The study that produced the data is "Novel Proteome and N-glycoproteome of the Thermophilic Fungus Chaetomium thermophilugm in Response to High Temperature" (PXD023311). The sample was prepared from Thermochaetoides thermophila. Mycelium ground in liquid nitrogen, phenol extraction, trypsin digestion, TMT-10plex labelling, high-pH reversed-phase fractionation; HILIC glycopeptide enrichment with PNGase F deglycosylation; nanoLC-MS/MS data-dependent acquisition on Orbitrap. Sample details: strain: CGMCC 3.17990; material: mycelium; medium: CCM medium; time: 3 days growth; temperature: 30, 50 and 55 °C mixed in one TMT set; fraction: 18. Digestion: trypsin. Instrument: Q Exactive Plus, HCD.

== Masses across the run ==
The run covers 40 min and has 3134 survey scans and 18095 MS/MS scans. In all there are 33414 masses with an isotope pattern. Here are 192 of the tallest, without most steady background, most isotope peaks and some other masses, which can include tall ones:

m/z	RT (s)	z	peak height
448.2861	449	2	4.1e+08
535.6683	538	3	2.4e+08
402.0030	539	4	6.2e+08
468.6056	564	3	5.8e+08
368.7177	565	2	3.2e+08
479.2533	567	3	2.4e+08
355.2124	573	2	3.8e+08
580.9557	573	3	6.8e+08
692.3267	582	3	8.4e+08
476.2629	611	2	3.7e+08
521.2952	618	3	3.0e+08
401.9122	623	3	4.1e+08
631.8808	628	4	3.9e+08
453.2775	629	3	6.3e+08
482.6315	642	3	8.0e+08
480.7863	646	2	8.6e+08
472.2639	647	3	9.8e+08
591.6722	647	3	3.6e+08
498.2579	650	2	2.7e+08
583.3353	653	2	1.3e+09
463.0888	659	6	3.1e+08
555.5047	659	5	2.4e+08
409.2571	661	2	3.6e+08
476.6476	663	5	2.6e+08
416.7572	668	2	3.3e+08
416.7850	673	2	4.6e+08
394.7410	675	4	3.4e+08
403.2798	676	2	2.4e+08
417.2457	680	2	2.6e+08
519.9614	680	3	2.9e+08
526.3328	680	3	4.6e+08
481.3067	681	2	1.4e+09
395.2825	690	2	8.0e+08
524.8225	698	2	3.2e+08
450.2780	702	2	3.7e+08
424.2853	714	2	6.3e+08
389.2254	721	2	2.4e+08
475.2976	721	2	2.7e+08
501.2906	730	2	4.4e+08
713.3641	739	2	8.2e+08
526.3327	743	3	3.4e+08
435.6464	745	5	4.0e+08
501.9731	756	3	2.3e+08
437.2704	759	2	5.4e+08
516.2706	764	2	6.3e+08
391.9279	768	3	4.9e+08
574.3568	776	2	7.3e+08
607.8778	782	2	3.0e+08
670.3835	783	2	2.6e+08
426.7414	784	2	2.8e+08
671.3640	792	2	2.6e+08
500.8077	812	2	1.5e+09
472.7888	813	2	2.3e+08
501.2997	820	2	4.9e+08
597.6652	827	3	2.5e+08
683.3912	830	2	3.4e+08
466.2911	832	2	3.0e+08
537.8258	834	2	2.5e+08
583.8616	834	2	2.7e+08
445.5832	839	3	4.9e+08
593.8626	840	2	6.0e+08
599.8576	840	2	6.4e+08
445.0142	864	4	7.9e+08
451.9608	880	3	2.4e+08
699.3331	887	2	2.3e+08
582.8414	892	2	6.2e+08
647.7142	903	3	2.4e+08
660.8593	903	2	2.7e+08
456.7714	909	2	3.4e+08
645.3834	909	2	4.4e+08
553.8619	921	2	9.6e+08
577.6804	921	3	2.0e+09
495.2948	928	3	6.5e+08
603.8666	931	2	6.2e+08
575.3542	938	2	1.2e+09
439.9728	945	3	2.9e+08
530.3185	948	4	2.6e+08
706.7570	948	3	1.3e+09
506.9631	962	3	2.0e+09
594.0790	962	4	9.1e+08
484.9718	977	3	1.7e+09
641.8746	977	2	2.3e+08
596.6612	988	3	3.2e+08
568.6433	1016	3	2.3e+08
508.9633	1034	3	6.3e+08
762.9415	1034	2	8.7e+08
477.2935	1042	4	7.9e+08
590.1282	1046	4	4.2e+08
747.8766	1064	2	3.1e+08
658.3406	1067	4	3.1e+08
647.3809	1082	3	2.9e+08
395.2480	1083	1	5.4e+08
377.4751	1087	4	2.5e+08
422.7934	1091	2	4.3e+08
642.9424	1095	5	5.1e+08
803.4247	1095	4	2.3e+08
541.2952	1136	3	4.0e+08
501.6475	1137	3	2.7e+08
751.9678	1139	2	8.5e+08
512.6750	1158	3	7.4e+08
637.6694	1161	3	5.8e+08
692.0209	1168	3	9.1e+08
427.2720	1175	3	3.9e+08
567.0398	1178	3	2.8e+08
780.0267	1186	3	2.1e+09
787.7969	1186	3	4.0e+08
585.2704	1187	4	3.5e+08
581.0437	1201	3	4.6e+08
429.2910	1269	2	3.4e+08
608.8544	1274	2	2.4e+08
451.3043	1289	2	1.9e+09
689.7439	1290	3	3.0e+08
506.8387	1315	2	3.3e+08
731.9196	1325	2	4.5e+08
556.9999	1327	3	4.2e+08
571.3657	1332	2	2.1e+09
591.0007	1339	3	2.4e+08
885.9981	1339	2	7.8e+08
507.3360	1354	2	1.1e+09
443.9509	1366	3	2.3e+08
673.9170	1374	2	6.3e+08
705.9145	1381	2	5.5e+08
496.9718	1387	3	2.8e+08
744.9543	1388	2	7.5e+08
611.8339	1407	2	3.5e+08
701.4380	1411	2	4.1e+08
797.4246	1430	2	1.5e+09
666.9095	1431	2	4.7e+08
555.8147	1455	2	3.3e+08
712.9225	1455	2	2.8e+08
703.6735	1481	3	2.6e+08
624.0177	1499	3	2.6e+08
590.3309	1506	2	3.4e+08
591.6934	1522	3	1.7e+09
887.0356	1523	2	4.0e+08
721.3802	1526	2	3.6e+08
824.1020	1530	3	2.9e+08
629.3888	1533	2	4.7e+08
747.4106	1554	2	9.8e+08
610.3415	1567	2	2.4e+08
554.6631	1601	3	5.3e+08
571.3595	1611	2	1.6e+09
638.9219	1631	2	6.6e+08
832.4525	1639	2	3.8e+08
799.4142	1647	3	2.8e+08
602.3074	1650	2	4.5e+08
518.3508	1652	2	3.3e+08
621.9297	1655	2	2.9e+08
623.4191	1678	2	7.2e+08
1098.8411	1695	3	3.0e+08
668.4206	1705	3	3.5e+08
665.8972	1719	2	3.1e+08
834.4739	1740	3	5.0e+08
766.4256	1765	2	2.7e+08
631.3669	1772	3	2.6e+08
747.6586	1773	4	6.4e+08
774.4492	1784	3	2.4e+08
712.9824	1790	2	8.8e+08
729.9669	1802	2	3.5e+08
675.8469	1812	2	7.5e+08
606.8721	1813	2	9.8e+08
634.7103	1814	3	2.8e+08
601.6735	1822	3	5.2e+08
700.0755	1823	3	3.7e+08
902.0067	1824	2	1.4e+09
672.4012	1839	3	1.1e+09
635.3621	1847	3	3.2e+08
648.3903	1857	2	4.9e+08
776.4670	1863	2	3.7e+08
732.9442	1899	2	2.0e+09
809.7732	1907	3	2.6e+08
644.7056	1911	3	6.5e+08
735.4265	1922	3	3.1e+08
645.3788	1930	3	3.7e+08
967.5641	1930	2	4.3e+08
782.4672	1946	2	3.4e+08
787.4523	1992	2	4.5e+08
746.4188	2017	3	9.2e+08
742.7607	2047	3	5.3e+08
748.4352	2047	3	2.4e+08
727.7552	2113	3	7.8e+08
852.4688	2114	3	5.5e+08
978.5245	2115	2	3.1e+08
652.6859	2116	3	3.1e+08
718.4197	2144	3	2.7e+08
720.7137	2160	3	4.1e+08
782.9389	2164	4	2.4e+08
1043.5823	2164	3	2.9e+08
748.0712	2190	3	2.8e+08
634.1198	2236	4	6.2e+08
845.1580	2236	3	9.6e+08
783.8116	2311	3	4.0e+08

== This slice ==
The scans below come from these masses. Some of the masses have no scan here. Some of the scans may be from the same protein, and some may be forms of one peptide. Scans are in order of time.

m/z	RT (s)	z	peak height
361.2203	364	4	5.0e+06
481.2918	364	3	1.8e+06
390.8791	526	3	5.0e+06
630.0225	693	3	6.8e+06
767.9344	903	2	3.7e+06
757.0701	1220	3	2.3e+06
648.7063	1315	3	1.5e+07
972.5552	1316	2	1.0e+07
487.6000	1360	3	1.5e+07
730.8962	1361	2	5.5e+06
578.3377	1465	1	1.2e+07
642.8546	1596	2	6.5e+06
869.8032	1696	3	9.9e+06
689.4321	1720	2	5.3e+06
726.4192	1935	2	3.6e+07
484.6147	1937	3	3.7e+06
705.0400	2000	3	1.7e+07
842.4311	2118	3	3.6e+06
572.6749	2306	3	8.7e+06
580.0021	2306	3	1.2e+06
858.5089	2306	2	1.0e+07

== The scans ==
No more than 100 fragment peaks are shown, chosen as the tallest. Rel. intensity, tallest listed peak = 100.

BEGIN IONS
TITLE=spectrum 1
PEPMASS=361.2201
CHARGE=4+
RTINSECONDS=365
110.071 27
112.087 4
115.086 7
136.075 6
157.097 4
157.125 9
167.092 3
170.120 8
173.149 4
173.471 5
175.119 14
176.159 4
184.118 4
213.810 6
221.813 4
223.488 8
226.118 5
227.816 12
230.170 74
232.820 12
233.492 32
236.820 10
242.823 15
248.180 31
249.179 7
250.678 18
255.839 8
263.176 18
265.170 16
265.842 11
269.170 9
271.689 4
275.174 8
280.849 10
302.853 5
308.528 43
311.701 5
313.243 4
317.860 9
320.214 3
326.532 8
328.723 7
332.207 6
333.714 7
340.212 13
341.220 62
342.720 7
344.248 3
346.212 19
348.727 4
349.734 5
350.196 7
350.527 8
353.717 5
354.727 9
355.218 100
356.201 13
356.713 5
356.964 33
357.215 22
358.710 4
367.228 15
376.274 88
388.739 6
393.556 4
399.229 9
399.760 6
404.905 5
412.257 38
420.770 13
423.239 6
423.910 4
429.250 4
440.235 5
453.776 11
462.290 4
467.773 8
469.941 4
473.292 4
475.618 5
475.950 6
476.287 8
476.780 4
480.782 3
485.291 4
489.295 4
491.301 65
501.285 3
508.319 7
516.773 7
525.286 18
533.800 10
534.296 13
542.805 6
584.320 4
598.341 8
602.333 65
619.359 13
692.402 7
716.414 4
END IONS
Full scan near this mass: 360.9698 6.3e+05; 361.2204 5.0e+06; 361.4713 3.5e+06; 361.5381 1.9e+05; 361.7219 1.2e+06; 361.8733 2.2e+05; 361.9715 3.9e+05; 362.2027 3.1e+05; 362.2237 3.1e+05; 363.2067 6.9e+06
What each peak is: 376.274 y1, 491.301 y2, 619.359 y3, 716.414 y4, 358.710 y4++, 271.689 b2++, 320.214 b3++, 213.810 b3+++, 242.823 b4+++, 412.257 b5++, 275.174 b5+++, 476.287 b6++, 317.860 b6+++, 533.800 b7++, 356.201 b7+++, 473.292 y2-H2O, 602.333 y3-NH3, 350.196 y4-NH3++, 263.176 b2-NH3++, 311.701 b3-NH3++, 354.727 b4-H2O++, 355.218 b4-NH3++, 467.773 b6-NH3++, 525.286 b7-NH3++, 356.964 parent-NH3++++, 226.118 PQ internal, 112.087 imm(R-NH3), 230.170 tag ion, 357.215 parent-NH3++++ iso1
Putative peptide: [TMT6plex]-RRPSPQDK[TMT6plex]
Est. probability: 95%

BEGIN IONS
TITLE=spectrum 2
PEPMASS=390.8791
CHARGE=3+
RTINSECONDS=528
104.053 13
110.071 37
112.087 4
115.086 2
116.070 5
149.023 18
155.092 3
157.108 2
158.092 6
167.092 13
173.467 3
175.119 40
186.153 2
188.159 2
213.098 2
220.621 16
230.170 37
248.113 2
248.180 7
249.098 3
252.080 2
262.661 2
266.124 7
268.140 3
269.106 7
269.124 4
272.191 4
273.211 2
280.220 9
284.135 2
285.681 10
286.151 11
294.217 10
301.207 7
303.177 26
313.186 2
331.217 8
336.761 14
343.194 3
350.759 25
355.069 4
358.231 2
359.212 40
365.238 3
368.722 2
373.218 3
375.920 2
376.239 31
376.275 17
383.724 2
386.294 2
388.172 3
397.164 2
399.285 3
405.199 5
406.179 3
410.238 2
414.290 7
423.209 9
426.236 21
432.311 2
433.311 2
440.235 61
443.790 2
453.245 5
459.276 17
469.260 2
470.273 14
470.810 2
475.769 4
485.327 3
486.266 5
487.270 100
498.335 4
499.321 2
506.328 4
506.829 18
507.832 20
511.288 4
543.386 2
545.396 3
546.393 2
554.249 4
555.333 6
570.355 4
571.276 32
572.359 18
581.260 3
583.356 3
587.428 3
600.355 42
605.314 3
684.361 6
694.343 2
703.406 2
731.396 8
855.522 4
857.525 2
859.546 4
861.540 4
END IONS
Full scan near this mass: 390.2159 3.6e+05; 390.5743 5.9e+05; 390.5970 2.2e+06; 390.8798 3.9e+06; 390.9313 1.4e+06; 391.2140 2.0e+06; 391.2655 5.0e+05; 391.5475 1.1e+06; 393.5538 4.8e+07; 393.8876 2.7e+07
What each peak is: 175.119 y1, 303.177 y2, 440.235 y3, 220.621 y3++, 571.276 y4, 684.361 y5, 359.212 b1, 487.270 b2, 600.355 b3, 731.396 b4, 157.108 y1-H2O, 158.092 y1-NH3, 286.151 y2-NH3, 423.209 y3-NH3, 554.249 y4-NH3, 469.260 b2-H2O, 331.217 a1, 459.276 a2, 572.359 a3, 266.124 HQ internal, 269.106 MH internal, 397.164 MHQ internal, 104.053 imm(M), 110.071 imm(H), 112.087 imm(R-NH3), 230.170 tag ion
Putative peptide: [TMT6plex]-EQLMHQR
Est. probability: 99%

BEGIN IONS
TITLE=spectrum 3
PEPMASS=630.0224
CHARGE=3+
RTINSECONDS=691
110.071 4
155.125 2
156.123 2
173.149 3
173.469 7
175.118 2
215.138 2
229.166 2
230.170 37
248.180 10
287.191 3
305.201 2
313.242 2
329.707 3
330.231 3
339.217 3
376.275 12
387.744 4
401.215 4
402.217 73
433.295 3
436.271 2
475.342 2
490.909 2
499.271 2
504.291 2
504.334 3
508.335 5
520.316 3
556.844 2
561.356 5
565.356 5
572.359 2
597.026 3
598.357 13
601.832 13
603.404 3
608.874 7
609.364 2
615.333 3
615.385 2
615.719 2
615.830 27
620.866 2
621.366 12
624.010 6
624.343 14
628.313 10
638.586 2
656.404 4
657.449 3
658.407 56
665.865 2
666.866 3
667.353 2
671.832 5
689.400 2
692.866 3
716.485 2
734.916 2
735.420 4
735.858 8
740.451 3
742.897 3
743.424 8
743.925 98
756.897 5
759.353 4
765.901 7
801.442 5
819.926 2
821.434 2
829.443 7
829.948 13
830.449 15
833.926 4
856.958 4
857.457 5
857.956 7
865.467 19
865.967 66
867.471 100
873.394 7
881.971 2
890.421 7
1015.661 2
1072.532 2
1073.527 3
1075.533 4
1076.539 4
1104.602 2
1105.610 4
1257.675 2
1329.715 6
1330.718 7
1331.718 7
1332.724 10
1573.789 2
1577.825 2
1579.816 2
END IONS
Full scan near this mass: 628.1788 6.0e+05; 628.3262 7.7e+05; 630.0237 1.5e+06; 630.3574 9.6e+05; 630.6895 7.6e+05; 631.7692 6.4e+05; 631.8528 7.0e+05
What each peak is: 376.275 y1, 504.334 y2, 561.356 y3, 658.407 y4, 329.707 y4++, 1015.661 y5, 508.335 y5++, 565.356 y6++, 743.925 y9++, 801.442 y10++, 287.191 b1, 402.217 b2, 499.271 b3, 628.313 b4, 759.353 b5, 873.394 b6, 615.830 b7++, 692.866 b9++, 756.897 b10++, 556.844 y6-NH3++, 734.916 y9-H2O++, 624.343 parent-NH3+++, 829.443 PEMNK[TMT6plex] internal, 230.170 tag ion
Putative peptide: [TMT6plex]-GDPEMNK[TMT6plex]PGQK[TMT6plex]
Est. probability: 99%

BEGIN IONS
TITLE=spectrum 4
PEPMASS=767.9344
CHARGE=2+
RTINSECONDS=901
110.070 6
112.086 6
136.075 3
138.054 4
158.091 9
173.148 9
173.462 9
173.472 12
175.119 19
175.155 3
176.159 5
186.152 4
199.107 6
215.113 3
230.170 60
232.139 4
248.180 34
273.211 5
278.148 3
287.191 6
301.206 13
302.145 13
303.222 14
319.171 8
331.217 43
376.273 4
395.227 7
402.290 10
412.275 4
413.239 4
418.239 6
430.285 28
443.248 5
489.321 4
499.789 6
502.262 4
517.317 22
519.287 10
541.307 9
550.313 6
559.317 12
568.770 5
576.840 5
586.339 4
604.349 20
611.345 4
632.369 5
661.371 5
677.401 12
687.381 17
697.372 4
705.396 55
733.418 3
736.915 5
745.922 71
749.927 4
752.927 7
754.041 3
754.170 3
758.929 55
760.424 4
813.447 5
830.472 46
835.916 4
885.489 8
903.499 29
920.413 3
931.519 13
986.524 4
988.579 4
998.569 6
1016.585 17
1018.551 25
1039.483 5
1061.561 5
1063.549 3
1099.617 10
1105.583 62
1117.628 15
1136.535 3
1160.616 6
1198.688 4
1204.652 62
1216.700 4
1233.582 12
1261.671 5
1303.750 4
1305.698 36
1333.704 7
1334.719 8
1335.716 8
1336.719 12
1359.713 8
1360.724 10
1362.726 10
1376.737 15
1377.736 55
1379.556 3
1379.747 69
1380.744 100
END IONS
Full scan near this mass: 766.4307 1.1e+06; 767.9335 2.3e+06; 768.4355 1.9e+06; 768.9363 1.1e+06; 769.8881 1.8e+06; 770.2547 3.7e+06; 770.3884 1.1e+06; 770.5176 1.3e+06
What each peak is: 175.119 y1, 232.139 y2, 319.171 y3, 418.239 y4, 519.287 y5, 632.369 y6, 733.418 y7, 830.472 y8, 931.519 y9, 1018.551 y10, 1105.583 y11, 1204.652 y12, 331.217 b1, 430.285 b2, 517.317 b3, 604.349 b4, 705.396 b5, 903.499 b7, 1016.585 b8, 1117.628 b9, 1216.700 b10, 158.091 y1-NH3, 215.113 y2-NH3, 302.145 y3-NH3, 502.262 y5-NH3, 813.447 y8-NH3, 412.275 b2-H2O, 586.339 b4-H2O, 687.381 b5-H2O, 885.489 b7-H2O, 998.569 b8-H2O, 1099.617 b9-H2O, 1198.688 b10-H2O, 303.222 a1, 402.290 a2, 489.321 a3, 677.401 a5, 988.579 a8, 758.929 parent-H2O++, 199.107 TP internal, 413.239 TPTI internal, 112.086 imm(R-NH3), 230.170 tag ion
Putative peptide: [TMT6plex]-TVSSTPTITVSGR
Est. probability: 99%

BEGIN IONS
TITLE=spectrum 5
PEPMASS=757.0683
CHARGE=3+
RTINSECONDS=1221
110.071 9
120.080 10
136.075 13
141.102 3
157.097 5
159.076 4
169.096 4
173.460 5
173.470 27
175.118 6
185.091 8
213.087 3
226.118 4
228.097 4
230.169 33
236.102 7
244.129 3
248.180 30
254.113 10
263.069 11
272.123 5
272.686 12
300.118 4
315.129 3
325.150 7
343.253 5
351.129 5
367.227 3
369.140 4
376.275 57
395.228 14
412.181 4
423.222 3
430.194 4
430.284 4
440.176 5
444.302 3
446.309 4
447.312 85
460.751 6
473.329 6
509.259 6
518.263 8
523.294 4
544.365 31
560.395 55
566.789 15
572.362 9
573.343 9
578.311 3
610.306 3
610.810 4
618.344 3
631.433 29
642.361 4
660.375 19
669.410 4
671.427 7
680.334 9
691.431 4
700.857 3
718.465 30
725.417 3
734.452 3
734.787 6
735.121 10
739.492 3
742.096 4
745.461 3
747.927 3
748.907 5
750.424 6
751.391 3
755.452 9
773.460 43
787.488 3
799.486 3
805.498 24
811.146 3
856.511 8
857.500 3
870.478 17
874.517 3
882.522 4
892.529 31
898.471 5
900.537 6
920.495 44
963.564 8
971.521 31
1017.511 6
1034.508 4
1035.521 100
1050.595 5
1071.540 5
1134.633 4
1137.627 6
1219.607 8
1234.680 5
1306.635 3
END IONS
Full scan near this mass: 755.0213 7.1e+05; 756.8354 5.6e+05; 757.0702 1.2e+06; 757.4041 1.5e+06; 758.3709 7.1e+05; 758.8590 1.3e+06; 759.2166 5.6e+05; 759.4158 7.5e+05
What each peak is: 376.275 y1, 447.312 y2, 560.395 y3, 631.433 y4, 718.465 y5, 805.498 y6, 892.529 y7, 963.564 y8, 1050.595 y9, 1137.627 y10, 1234.680 y11, 343.253 b1, 444.302 b2, 573.343 b3, 660.375 b4, 773.460 b5, 920.495 b6, 1035.521 b7, 1219.607 b9, 1306.635 b10, 430.284 y2-NH3, 787.488 y6-H2O, 874.517 y7-H2O, 642.361 b4-H2O, 755.452 b5-H2O, 971.521 b7-CH4SO, 1017.511 b7-H2O, 745.461 a5, 751.391 parent-NH3+++, 157.097 PS-CO internal, 159.076 SA internal, 185.091 PS internal, 213.087 DP internal, 254.113 PSS-H2O internal, 263.069 M[Oxidation]D internal, 272.123 PSS internal, 300.118 DPS internal, 430.194 PSSAS internal, 230.169 tag ion
Putative peptide: [TMT6plex]-ITESIM[Oxidation]DPSSASSSAIAK[TMT6plex]
Est. probability: 99%

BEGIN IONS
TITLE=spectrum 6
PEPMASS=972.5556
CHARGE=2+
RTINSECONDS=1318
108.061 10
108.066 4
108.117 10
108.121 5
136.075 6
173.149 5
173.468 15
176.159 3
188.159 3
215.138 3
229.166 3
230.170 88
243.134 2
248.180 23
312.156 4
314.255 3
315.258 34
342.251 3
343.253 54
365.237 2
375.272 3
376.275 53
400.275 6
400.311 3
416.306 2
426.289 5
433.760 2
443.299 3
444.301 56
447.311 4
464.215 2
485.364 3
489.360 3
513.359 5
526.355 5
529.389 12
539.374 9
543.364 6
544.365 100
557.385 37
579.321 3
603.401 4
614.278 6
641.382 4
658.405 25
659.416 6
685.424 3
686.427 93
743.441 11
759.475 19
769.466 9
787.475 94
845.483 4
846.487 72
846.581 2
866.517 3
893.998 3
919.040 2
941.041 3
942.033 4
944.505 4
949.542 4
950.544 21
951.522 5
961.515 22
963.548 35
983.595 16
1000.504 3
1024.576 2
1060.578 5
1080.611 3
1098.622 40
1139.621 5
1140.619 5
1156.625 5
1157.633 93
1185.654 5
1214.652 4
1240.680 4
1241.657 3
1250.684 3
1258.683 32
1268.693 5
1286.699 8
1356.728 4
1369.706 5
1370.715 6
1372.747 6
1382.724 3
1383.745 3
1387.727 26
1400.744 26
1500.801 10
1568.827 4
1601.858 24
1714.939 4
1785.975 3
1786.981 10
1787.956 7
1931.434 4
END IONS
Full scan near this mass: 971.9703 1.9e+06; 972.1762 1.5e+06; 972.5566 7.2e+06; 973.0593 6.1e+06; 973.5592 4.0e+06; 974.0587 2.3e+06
What each peak is: 376.275 y1, 447.311 y2, 544.365 y3, 658.405 y4, 846.487 y6, 961.515 y7, 1060.578 y8, 1157.633 y9, 579.321 y9++, 1258.683 y10, 1387.727 y11, 1500.801 y12, 1601.858 y13, 343.253 b1, 444.301 b2, 557.385 b3, 686.427 b4, 787.475 b5, 983.595 b7, 1098.622 b8, 1185.654 b9, 1286.699 b10, 1400.744 b11, 1568.827 b13, 526.355 y3-H2O, 641.382 y4-NH3, 1139.621 y9-H2O, 1240.680 y10-H2O, 1241.657 y10-NH3, 1369.706 y11-H2O, 426.289 b2-H2O, 539.374 b3-H2O, 769.466 b5-H2O, 866.517 b6-H2O, 1080.611 b8-H2O, 1268.693 b10-H2O, 1382.724 b11-H2O, 315.258 a1, 416.306 a2, 529.389 a3, 759.475 a5, 1372.747 a11, 963.548 parent-H2O++, 215.138 TI internal, 243.134 IE internal, 312.156 PVD internal, 614.278 PVDSTN internal, 230.170 tag ion, 1140.619 y9-H2O iso1, 1370.715 y11-H2O iso1
Putative peptide: [TMT6plex]-ITIETPVDSTNPAK[TMT6plex]
Est. probability: 99%

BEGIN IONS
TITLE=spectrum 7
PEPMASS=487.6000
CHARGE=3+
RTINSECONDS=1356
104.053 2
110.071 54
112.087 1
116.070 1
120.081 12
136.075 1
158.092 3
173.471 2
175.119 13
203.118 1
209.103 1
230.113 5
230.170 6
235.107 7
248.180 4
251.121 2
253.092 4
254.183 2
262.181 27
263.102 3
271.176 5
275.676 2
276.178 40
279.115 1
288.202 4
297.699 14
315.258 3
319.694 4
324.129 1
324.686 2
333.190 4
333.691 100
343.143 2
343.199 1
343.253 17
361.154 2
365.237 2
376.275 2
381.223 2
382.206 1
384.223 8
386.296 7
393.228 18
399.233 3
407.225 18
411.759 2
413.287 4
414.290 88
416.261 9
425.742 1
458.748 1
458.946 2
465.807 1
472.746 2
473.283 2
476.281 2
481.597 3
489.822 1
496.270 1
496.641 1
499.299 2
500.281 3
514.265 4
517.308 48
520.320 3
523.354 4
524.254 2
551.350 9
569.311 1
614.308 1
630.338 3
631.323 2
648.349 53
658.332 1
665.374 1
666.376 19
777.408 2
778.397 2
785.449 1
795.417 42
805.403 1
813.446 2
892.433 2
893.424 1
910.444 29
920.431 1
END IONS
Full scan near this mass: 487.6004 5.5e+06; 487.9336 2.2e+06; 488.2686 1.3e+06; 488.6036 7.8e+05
What each peak is: 175.119 y1, 288.202 y2, 416.261 y3, 517.308 y4, 648.349 y5, 795.417 y6, 910.444 y7, 524.254 y8++, 343.253 b1, 414.290 b2, 551.350 b3, 276.178 b3++, 666.376 b4, 333.691 b4++, 813.446 b5, 407.225 b5++, 472.746 b6++, 158.092 y1-NH3, 271.176 y2-NH3, 399.233 y3-NH3, 499.299 y4-H2O, 500.281 y4-NH3, 630.338 y5-H2O, 631.323 y5-NH3, 777.408 y6-H2O, 778.397 y6-NH3, 892.433 y7-H2O, 893.424 y7-NH3, 324.686 b4-H2O++, 514.265 b7-H2O++, 315.258 a1, 386.296 a2, 523.354 a3, 785.449 a5, 481.597 parent-H2O+++, 209.103 AH internal, 230.113 TQ internal, 235.107 DF-CO internal, 251.121 FM-CO internal, 253.092 HD internal, 263.102 DF internal, 279.115 FM internal, 324.129 AHD internal, 343.143 MTQ-H2O internal, 343.199 TQI internal, 361.154 MTQ internal, 104.053 imm(M), 110.071 imm(H), 112.087 imm(R-NH3), 120.081 imm(F), 230.170 tag ion
Putative peptide: [TMT6plex]-LAHDFMTQIR
Est. probability: 99%

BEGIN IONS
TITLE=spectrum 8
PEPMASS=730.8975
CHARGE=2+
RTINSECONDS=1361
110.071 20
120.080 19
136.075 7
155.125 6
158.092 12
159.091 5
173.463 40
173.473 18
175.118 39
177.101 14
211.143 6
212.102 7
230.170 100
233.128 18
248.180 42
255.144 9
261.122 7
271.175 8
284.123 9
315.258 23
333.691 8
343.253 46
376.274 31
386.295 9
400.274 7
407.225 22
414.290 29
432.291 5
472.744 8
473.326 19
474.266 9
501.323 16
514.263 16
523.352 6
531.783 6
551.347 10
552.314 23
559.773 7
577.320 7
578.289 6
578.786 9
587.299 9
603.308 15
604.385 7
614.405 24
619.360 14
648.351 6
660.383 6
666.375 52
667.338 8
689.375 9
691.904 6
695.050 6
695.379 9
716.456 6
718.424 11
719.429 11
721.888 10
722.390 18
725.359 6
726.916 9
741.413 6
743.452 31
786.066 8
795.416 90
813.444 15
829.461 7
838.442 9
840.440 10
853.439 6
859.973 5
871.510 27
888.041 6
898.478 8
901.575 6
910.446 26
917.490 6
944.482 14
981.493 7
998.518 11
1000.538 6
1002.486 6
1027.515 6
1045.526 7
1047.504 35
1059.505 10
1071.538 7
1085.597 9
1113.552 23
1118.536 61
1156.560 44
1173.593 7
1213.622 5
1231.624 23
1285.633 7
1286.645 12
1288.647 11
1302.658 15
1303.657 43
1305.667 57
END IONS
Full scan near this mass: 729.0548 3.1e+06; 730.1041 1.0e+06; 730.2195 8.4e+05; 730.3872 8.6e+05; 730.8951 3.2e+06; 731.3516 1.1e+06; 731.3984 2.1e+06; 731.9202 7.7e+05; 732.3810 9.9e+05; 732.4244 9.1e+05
Same neutral mass as scan 7, at another charge and at about the same time. Shared peaks include scan 7's b4, b5, b5++, b6++, y1, y5, y6 and y7.
What each peak is: 175.118 y1, 648.351 y5, 795.416 y6, 910.446 y7, 1047.504 y8, 1118.536 y9, 559.773 y9++, 343.253 b1, 414.290 b2, 551.347 b3, 666.375 b4, 813.444 b5, 407.225 b5++, 944.482 b6, 472.744 b6++, 1045.526 b7, 1173.593 b8, 587.299 b8++, 158.092 y1-NH3, 271.175 y2-NH3, 1027.515 b7-H2O, 514.263 b7-H2O++, 1156.560 b8-NH3, 578.289 b8-H2O++, 578.786 b8-NH3++, 315.258 a1, 386.295 a2, 523.352 a3, 721.888 parent-H2O++, 722.390 parent-NH3++, 110.071 imm(H), 120.080 imm(F), 230.170 tag ion
Putative peptide: [TMT6plex]-LAHDFMTQIR
Est. probability: 99%

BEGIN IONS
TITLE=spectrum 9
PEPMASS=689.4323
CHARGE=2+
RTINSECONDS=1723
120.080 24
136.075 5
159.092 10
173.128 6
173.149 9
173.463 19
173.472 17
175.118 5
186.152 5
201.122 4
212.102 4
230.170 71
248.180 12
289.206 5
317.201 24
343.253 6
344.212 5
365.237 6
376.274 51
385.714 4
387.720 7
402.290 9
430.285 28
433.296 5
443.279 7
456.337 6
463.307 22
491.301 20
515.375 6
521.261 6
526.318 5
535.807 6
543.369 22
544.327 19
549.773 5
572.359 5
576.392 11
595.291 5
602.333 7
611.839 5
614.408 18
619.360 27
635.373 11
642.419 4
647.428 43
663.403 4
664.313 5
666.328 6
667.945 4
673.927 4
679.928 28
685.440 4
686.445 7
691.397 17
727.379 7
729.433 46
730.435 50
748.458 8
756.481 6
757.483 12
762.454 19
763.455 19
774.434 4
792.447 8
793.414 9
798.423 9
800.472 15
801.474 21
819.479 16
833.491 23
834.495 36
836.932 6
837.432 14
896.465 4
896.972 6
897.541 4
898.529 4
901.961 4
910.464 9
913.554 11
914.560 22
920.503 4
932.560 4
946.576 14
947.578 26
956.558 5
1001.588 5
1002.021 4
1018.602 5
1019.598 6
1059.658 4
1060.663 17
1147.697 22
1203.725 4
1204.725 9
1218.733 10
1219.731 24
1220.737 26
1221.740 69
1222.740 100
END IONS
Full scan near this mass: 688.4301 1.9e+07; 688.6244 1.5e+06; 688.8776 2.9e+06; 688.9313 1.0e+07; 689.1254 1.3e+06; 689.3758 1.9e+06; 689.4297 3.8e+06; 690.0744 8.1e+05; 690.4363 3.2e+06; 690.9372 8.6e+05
What each peak is: 376.274 y1, 635.373 y3, 748.458 y4, 343.253 b1, 456.337 b2, 543.369 b3, 515.375 a3, 230.170 tag ion
Putative peptide: [TMT6plex]-LISSLQMK[TMT6plex]
Est. probability: 65%

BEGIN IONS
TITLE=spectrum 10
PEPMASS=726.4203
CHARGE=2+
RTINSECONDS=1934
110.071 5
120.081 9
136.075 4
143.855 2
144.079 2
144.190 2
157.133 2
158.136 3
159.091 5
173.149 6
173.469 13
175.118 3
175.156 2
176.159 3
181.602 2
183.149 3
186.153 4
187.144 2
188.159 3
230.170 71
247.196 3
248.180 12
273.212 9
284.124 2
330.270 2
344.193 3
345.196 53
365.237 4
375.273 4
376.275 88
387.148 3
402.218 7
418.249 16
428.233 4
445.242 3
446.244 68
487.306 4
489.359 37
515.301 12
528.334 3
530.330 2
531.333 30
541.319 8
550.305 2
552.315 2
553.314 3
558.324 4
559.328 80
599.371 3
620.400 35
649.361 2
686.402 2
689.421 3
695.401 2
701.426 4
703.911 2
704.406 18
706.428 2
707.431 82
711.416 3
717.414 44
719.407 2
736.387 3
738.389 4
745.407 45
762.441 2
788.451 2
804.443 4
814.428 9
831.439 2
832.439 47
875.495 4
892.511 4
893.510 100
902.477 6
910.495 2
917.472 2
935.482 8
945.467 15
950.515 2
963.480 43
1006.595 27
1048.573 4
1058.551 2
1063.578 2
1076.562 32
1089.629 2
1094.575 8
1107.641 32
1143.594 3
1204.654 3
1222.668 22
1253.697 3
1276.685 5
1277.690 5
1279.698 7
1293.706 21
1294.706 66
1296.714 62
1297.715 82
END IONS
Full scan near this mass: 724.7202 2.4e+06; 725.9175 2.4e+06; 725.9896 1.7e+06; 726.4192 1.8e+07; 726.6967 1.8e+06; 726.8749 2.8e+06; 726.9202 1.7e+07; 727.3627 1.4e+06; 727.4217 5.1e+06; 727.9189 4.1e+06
What each peak is: 376.275 y1, 489.359 y2, 620.400 y3, 707.431 y4, 893.510 y5, 1006.595 y6, 1107.641 y7, 345.196 b1, 446.244 b2, 559.328 b3, 745.407 b4, 832.439 b5, 963.480 b6, 1076.562 b7, 689.421 y4-H2O, 875.495 y5-H2O, 1089.629 y7-H2O, 428.233 b2-H2O, 541.319 b3-H2O, 814.428 b5-H2O, 945.467 b6-H2O, 1058.551 b7-H2O, 418.249 a2, 531.333 a3, 804.443 a5, 935.482 a6, 1048.573 a7, 717.414 parent-H2O++, 159.091 imm(W), 230.170 tag ion
Putative peptide: [TMT6plex]-DTIWSMIK[TMT6plex]
Est. probability: 99%

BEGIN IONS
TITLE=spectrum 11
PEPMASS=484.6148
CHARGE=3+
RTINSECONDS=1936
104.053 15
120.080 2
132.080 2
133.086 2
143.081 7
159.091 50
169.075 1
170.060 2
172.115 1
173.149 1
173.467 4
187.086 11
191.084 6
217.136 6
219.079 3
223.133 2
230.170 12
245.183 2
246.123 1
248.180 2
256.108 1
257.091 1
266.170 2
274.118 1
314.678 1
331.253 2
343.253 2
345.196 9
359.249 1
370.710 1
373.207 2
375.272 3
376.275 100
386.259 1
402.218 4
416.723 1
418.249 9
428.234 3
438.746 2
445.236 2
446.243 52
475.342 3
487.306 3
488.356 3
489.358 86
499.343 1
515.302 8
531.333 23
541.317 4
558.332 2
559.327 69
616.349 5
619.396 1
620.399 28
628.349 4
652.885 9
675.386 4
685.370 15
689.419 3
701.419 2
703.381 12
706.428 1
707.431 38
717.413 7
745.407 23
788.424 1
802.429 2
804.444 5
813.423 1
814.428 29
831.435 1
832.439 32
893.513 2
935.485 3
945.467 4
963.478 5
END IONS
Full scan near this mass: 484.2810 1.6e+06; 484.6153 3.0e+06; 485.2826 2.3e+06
Same neutral mass as scan 10, in a different charge state and at about the same time. The peaks in common include scan 10's b4, b5, b6, y1, y2, y3, y4 and y5.
What each peak is: 376.275 y1, 489.358 y2, 245.183 y2++, 620.399 y3, 707.431 y4, 893.513 y5, 345.196 b1, 446.243 b2, 559.327 b3, 745.407 b4, 832.439 b5, 963.478 b6, 359.249 y1-NH3, 689.419 y4-H2O, 438.746 y5-NH3++, 428.234 b2-H2O, 541.317 b3-H2O, 814.428 b5-H2O, 945.467 b6-H2O, 418.249 a2, 531.333 a3, 717.413 a4, 804.444 a5, 935.485 a6, 191.084 SM-CO internal, 219.079 SM internal, 246.123 WS-CO internal, 256.108 WS-H2O internal, 274.118 WS internal, 104.053 imm(M), 159.091 imm(W), 230.170 tag ion
Putative peptide: [TMT6plex]-DTIWSMIK[TMT6plex]
Est. probability: 99%

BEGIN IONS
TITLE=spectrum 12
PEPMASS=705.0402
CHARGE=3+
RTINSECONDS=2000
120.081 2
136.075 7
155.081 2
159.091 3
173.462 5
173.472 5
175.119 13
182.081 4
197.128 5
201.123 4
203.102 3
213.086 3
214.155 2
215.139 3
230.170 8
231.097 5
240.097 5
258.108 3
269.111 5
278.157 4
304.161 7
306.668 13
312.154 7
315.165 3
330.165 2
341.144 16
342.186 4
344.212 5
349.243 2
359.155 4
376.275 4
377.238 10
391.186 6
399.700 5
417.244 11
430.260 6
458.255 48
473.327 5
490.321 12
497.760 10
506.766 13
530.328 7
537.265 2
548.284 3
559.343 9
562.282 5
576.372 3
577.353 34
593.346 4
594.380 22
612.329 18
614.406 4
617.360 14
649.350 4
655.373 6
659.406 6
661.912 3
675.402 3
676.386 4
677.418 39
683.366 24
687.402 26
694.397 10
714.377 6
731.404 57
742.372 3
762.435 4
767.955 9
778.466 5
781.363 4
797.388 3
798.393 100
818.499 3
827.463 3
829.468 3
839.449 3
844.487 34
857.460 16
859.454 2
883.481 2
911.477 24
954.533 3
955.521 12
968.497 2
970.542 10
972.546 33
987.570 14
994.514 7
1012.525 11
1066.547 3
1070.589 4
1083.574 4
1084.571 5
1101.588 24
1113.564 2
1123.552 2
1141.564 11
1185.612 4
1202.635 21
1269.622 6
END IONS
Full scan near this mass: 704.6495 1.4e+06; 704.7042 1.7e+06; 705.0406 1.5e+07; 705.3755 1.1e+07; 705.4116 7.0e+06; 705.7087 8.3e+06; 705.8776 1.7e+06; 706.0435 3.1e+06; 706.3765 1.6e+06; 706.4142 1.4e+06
What each peak is: 175.119 y1, 304.161 y2, 417.244 y3, 530.328 y4, 617.360 y5, 731.404 y6, 844.487 y7, 972.546 y8, 1101.588 y9, 1202.635 y10, 344.212 b1, 458.255 b2, 612.329 b4, 683.366 b5, 798.393 b6, 911.477 b7, 1012.525 b8, 1141.564 b9, 1269.622 b10, 714.377 y6-NH3, 827.463 y7-NH3, 954.533 y8-H2O, 955.521 y8-NH3, 1083.574 y9-H2O, 1185.612 y10-NH3, 781.363 b6-NH3, 994.514 b8-H2O, 1123.552 b9-H2O, 430.260 a2, 655.373 a5, 883.481 a7, 1113.564 a9, 155.081 PG internal, 197.128 LT-H2O internal, 201.123 SL internal, 203.102 TE-CO internal, 213.086 TE-H2O internal, 215.139 LT internal, 231.097 TE internal, 240.097 EQ-H2O internal, 258.108 EQ internal, 312.154 DLT-H2O internal, 315.165 INS internal, 330.165 DLT internal, 341.144 PGAD internal, 359.155 TEQ internal, 230.170 tag ion
Putative peptide: [TMT6plex]-NNPGADLTEQINSLLER
Est. probability: 99%

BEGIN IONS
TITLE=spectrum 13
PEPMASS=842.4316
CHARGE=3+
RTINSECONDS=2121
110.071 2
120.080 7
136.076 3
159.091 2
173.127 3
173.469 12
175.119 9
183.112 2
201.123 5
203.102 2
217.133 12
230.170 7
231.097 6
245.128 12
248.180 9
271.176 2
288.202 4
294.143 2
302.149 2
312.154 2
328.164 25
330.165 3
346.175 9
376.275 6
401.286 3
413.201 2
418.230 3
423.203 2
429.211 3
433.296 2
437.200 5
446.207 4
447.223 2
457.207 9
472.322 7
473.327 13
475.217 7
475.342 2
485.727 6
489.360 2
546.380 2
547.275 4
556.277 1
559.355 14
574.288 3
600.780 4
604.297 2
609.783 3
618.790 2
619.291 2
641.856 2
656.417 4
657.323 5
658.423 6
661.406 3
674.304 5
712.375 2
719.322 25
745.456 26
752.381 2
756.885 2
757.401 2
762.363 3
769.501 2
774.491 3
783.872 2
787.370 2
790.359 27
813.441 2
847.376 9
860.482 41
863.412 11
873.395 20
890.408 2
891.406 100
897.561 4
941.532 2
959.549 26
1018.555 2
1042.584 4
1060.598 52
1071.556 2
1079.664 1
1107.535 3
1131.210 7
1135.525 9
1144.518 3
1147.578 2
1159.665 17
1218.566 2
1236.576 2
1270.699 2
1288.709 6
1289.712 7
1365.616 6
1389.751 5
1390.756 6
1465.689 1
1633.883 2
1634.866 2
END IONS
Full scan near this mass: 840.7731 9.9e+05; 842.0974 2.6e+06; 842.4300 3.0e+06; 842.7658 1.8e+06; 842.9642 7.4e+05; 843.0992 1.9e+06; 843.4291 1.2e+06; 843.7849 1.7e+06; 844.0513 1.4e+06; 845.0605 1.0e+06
What each peak is: 175.119 y1, 288.202 y2, 401.286 y3, 472.322 y4, 559.355 y5, 658.423 y6, 745.456 y7, 860.482 y8, 959.549 y9, 1060.598 y10, 1159.665 y11, 1288.709 y12, 1389.751 y13, 1633.883 y15, 418.230 b2, 547.275 b3, 604.297 b4, 719.322 b5, 790.359 b6, 891.406 b7, 1135.525 b9, 1236.576 b10, 1365.616 b11, 271.176 y2-NH3, 941.532 y9-H2O, 1042.584 y10-H2O, 1270.699 y12-H2O, 873.395 b7-H2O, 1218.566 b10-H2O, 762.363 a6, 863.412 a7, 1107.535 a9, 173.127 VT-CO internal, 183.112 VT-H2O internal, 201.123 VT internal, 203.102 TE-CO internal, 217.133 PF-CO internal, 231.097 TE internal, 245.128 PF internal, 312.154 TEV-H2O internal, 328.164 TPF-H2O internal, 330.165 TEV internal, 346.175 TPF internal, 447.223 TPFT internal, 475.217 PFTE internal, 574.288 PFTEV internal, 120.080 imm(F), 230.170 tag ion, 1289.712 y12 iso1, 1390.756 y13 iso1
Putative peptide: [TMT6plex]-GMEGDATPFTEVTVDSVSALLR isolated at M+1
Est. probability: 99%

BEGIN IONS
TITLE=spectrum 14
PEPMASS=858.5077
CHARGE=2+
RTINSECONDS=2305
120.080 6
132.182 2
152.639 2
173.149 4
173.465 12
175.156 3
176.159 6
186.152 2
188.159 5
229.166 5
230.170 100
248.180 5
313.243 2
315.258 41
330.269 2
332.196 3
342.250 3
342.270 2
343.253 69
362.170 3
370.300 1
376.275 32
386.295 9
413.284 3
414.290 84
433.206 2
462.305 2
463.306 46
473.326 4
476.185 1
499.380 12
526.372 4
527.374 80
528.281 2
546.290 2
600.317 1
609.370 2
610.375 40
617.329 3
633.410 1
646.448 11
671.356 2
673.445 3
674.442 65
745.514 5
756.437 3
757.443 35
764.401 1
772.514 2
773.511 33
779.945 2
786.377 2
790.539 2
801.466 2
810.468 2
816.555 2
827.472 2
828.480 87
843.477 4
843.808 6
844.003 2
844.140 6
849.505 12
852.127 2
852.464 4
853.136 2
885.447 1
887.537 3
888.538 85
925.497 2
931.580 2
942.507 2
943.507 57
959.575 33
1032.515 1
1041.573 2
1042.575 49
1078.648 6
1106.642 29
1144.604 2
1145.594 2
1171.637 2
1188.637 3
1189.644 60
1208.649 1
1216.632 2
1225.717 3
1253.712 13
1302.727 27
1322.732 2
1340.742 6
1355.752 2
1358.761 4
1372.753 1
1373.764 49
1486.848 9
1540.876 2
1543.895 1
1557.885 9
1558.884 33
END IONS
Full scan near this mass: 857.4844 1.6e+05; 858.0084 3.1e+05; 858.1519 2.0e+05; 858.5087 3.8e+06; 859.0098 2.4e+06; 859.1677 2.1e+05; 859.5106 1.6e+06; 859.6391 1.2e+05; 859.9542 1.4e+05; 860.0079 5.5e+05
What each peak is: 376.275 y1, 463.306 y2, 610.375 y3, 757.443 y4, 828.480 y5, 943.507 y6, 1042.575 y7, 1189.644 y8, 1302.727 y9, 1373.764 y10, 343.253 b1, 414.290 b2, 527.374 b3, 674.442 b4, 773.511 b5, 888.538 b6, 959.575 b7, 1106.642 b8, 1253.712 b9, 1340.742 b10, 810.468 y5-H2O, 925.497 y6-H2O, 1171.637 y8-H2O, 1355.752 y10-H2O, 1322.732 b10-H2O, 315.258 a1, 386.295 a2, 499.380 a3, 646.448 a4, 745.514 a5, 931.580 a7, 1078.648 a8, 1225.717 a9, 849.505 parent-H2O++, 332.196 ALF internal, 362.170 FVD internal, 433.206 FVDA internal, 120.080 imm(F), 230.170 tag ion
Putative peptide: [TMT6plex]-IALFVDAFFSK[TMT6plex]
Est. probability: 99%

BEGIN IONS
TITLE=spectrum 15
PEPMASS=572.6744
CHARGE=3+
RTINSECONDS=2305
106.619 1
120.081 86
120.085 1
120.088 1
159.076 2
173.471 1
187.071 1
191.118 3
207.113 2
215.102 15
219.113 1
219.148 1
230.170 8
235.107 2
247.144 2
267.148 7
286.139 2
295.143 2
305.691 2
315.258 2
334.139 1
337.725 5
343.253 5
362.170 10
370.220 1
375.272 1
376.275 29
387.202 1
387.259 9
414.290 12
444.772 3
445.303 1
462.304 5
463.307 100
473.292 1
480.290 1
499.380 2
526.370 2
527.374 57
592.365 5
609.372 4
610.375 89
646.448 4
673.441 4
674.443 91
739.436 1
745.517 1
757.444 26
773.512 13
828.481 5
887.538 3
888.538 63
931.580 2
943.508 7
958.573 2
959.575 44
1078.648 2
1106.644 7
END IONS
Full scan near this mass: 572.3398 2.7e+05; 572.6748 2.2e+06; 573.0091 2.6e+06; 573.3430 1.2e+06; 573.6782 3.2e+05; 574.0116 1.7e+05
The same neutral mass as scan 14, at another charge and at about the same time. Shared peaks include that scan's b7, b8, y1, y2, y3, y4, y5 and y6.
What each peak is: 376.275 y1, 463.307 y2, 610.375 y3, 305.691 y3++, 757.444 y4, 828.481 y5, 943.508 y6, 343.253 b1, 414.290 b2, 527.374 b3, 674.443 b4, 773.512 b5, 888.538 b6, 959.575 b7, 1106.644 b8, 592.365 y3-H2O, 739.436 y4-H2O, 370.220 y4-H2O++, 315.258 a1, 499.380 a3, 646.448 a4, 745.517 a5, 931.580 a7, 1078.648 a8, 159.076 DA-CO internal, 187.071 DA internal, 191.118 AF-CO internal, 207.113 FS-CO internal, 215.102 VD internal, 219.113 AF internal, 219.148 FV-CO internal, 235.107 FS internal, 247.144 FV internal, 267.148 FF-CO internal, 286.139 VDA internal, 295.143 FF internal, 334.139 DAF internal, 362.170 FVD internal, 120.081 imm(F), 230.170 tag ion
Putative peptide: [TMT6plex]-IALFVDAFFSK[TMT6plex]
Est. probability: 99%

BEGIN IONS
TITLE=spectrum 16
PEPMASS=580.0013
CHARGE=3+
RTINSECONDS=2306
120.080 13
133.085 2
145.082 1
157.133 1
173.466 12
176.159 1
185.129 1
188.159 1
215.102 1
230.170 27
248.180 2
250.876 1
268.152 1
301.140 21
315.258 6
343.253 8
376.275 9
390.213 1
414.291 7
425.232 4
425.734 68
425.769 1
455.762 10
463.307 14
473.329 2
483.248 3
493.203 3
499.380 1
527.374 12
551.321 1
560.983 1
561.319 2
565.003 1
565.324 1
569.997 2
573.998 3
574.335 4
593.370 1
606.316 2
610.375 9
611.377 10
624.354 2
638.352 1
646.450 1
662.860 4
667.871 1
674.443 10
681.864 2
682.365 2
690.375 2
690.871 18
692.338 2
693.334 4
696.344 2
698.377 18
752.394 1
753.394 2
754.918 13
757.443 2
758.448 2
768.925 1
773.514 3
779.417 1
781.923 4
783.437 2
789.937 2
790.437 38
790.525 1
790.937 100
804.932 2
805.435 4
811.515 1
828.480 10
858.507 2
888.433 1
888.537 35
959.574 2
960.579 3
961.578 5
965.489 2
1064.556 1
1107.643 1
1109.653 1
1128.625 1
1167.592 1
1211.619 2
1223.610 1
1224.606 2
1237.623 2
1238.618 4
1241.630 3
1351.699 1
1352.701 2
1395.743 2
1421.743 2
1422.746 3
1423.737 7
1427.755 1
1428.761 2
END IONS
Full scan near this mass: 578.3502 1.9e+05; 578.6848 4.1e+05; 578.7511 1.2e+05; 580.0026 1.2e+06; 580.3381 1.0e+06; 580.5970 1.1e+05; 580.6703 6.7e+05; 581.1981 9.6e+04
What each peak is: no ion series assigned
Putative peptide: no peptide assigned

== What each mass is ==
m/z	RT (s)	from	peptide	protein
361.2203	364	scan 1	[TMT6plex]-RRPSPQDK[TMT6plex]	chitin synthase (G0S3N8)
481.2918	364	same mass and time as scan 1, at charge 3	[TMT6plex]-RRPSPQDK[TMT6plex]	chitin synthase (G0S3N8)
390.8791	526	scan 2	[TMT6plex]-EQLMHQR	chitin synthase (G0S3N8)
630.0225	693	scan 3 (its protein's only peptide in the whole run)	[TMT6plex]-GDPEMNK[TMT6plex]PGQK[TMT6plex]	PARP-type domain-containing protein (G0S1R7) (rests on one peptide)
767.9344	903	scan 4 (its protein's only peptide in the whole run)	[TMT6plex]-TVSSTPTITVSGR	1-phosphatidylinositol-4-phosphate 5-kinase (G0S2C1) (rests on one peptide)
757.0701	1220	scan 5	[TMT6plex]-ITESIM[Oxidation]DPSSASSSAIAK[TMT6plex]	Uncharacterized protein (G0SE67)
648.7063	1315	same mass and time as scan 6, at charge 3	[TMT6plex]-ITIETPVDSTNPAK[TMT6plex]	Uncharacterized protein (G0SE67)
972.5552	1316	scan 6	[TMT6plex]-ITIETPVDSTNPAK[TMT6plex]	Uncharacterized protein (G0SE67)
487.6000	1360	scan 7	[TMT6plex]-LAHDFMTQIR	Putative phosphatidylinositol transporter protein (G0S2K5)
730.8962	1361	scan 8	[TMT6plex]-LAHDFMTQIR	Putative phosphatidylinositol transporter protein (G0S2K5)
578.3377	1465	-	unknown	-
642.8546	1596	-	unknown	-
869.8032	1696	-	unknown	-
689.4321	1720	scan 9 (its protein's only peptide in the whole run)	[TMT6plex]-LISSLQMK[TMT6plex] (uncertain)	DNA-directed RNA polymerase subunit beta (G0S9E0), if the peptide is right (rests on one peptide)
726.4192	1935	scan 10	[TMT6plex]-DTIWSMIK[TMT6plex]	Putative phosphatidylinositol transporter protein (G0S2K5)
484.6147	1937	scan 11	[TMT6plex]-DTIWSMIK[TMT6plex]	Putative phosphatidylinositol transporter protein (G0S2K5)
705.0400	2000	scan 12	[TMT6plex]-NNPGADLTEQINSLLER	chitin synthase (G0S3N8)
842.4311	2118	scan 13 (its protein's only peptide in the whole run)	[TMT6plex]-GMEGDATPFTEVTVDSVSALLR isolated at M+1	DNA-directed RNA polymerase subunit beta (G0S9E0) (rests on one peptide)
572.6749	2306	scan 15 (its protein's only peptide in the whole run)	[TMT6plex]-IALFVDAFFSK[TMT6plex]	Glutathione S-transferase-like protein (G0S0T9) (rests on one peptide)
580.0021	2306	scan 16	unknown	-
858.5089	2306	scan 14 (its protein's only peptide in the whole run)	[TMT6plex]-IALFVDAFFSK[TMT6plex]	Glutathione S-transferase-like protein (G0S0T9) (rests on one peptide)

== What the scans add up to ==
- Scans 1, 2 and 12: 3 peptides of chitin synthase (CTHT_0030060, G0S3N8, Chaetomium thermophilum). These scans cover residues 648-654, 979-995 and 1062-1069 of its 1789 residues.
- Scans 5 and 6: 2 peptides of Uncharacterized protein (CTHT_0062650, G0SE67, Chaetomium thermophilum). These scans cover residues 304-317 and 576-593 of its 716 residues.
- Scans 7, 8, 10 and 11: 2 peptides of Putative phosphatidylinositol transporter protein (CTHT_0017550, G0S2K5, Chaetomium thermophilum). These scans cover residues 125-132 and 198-207 of its 494 residues.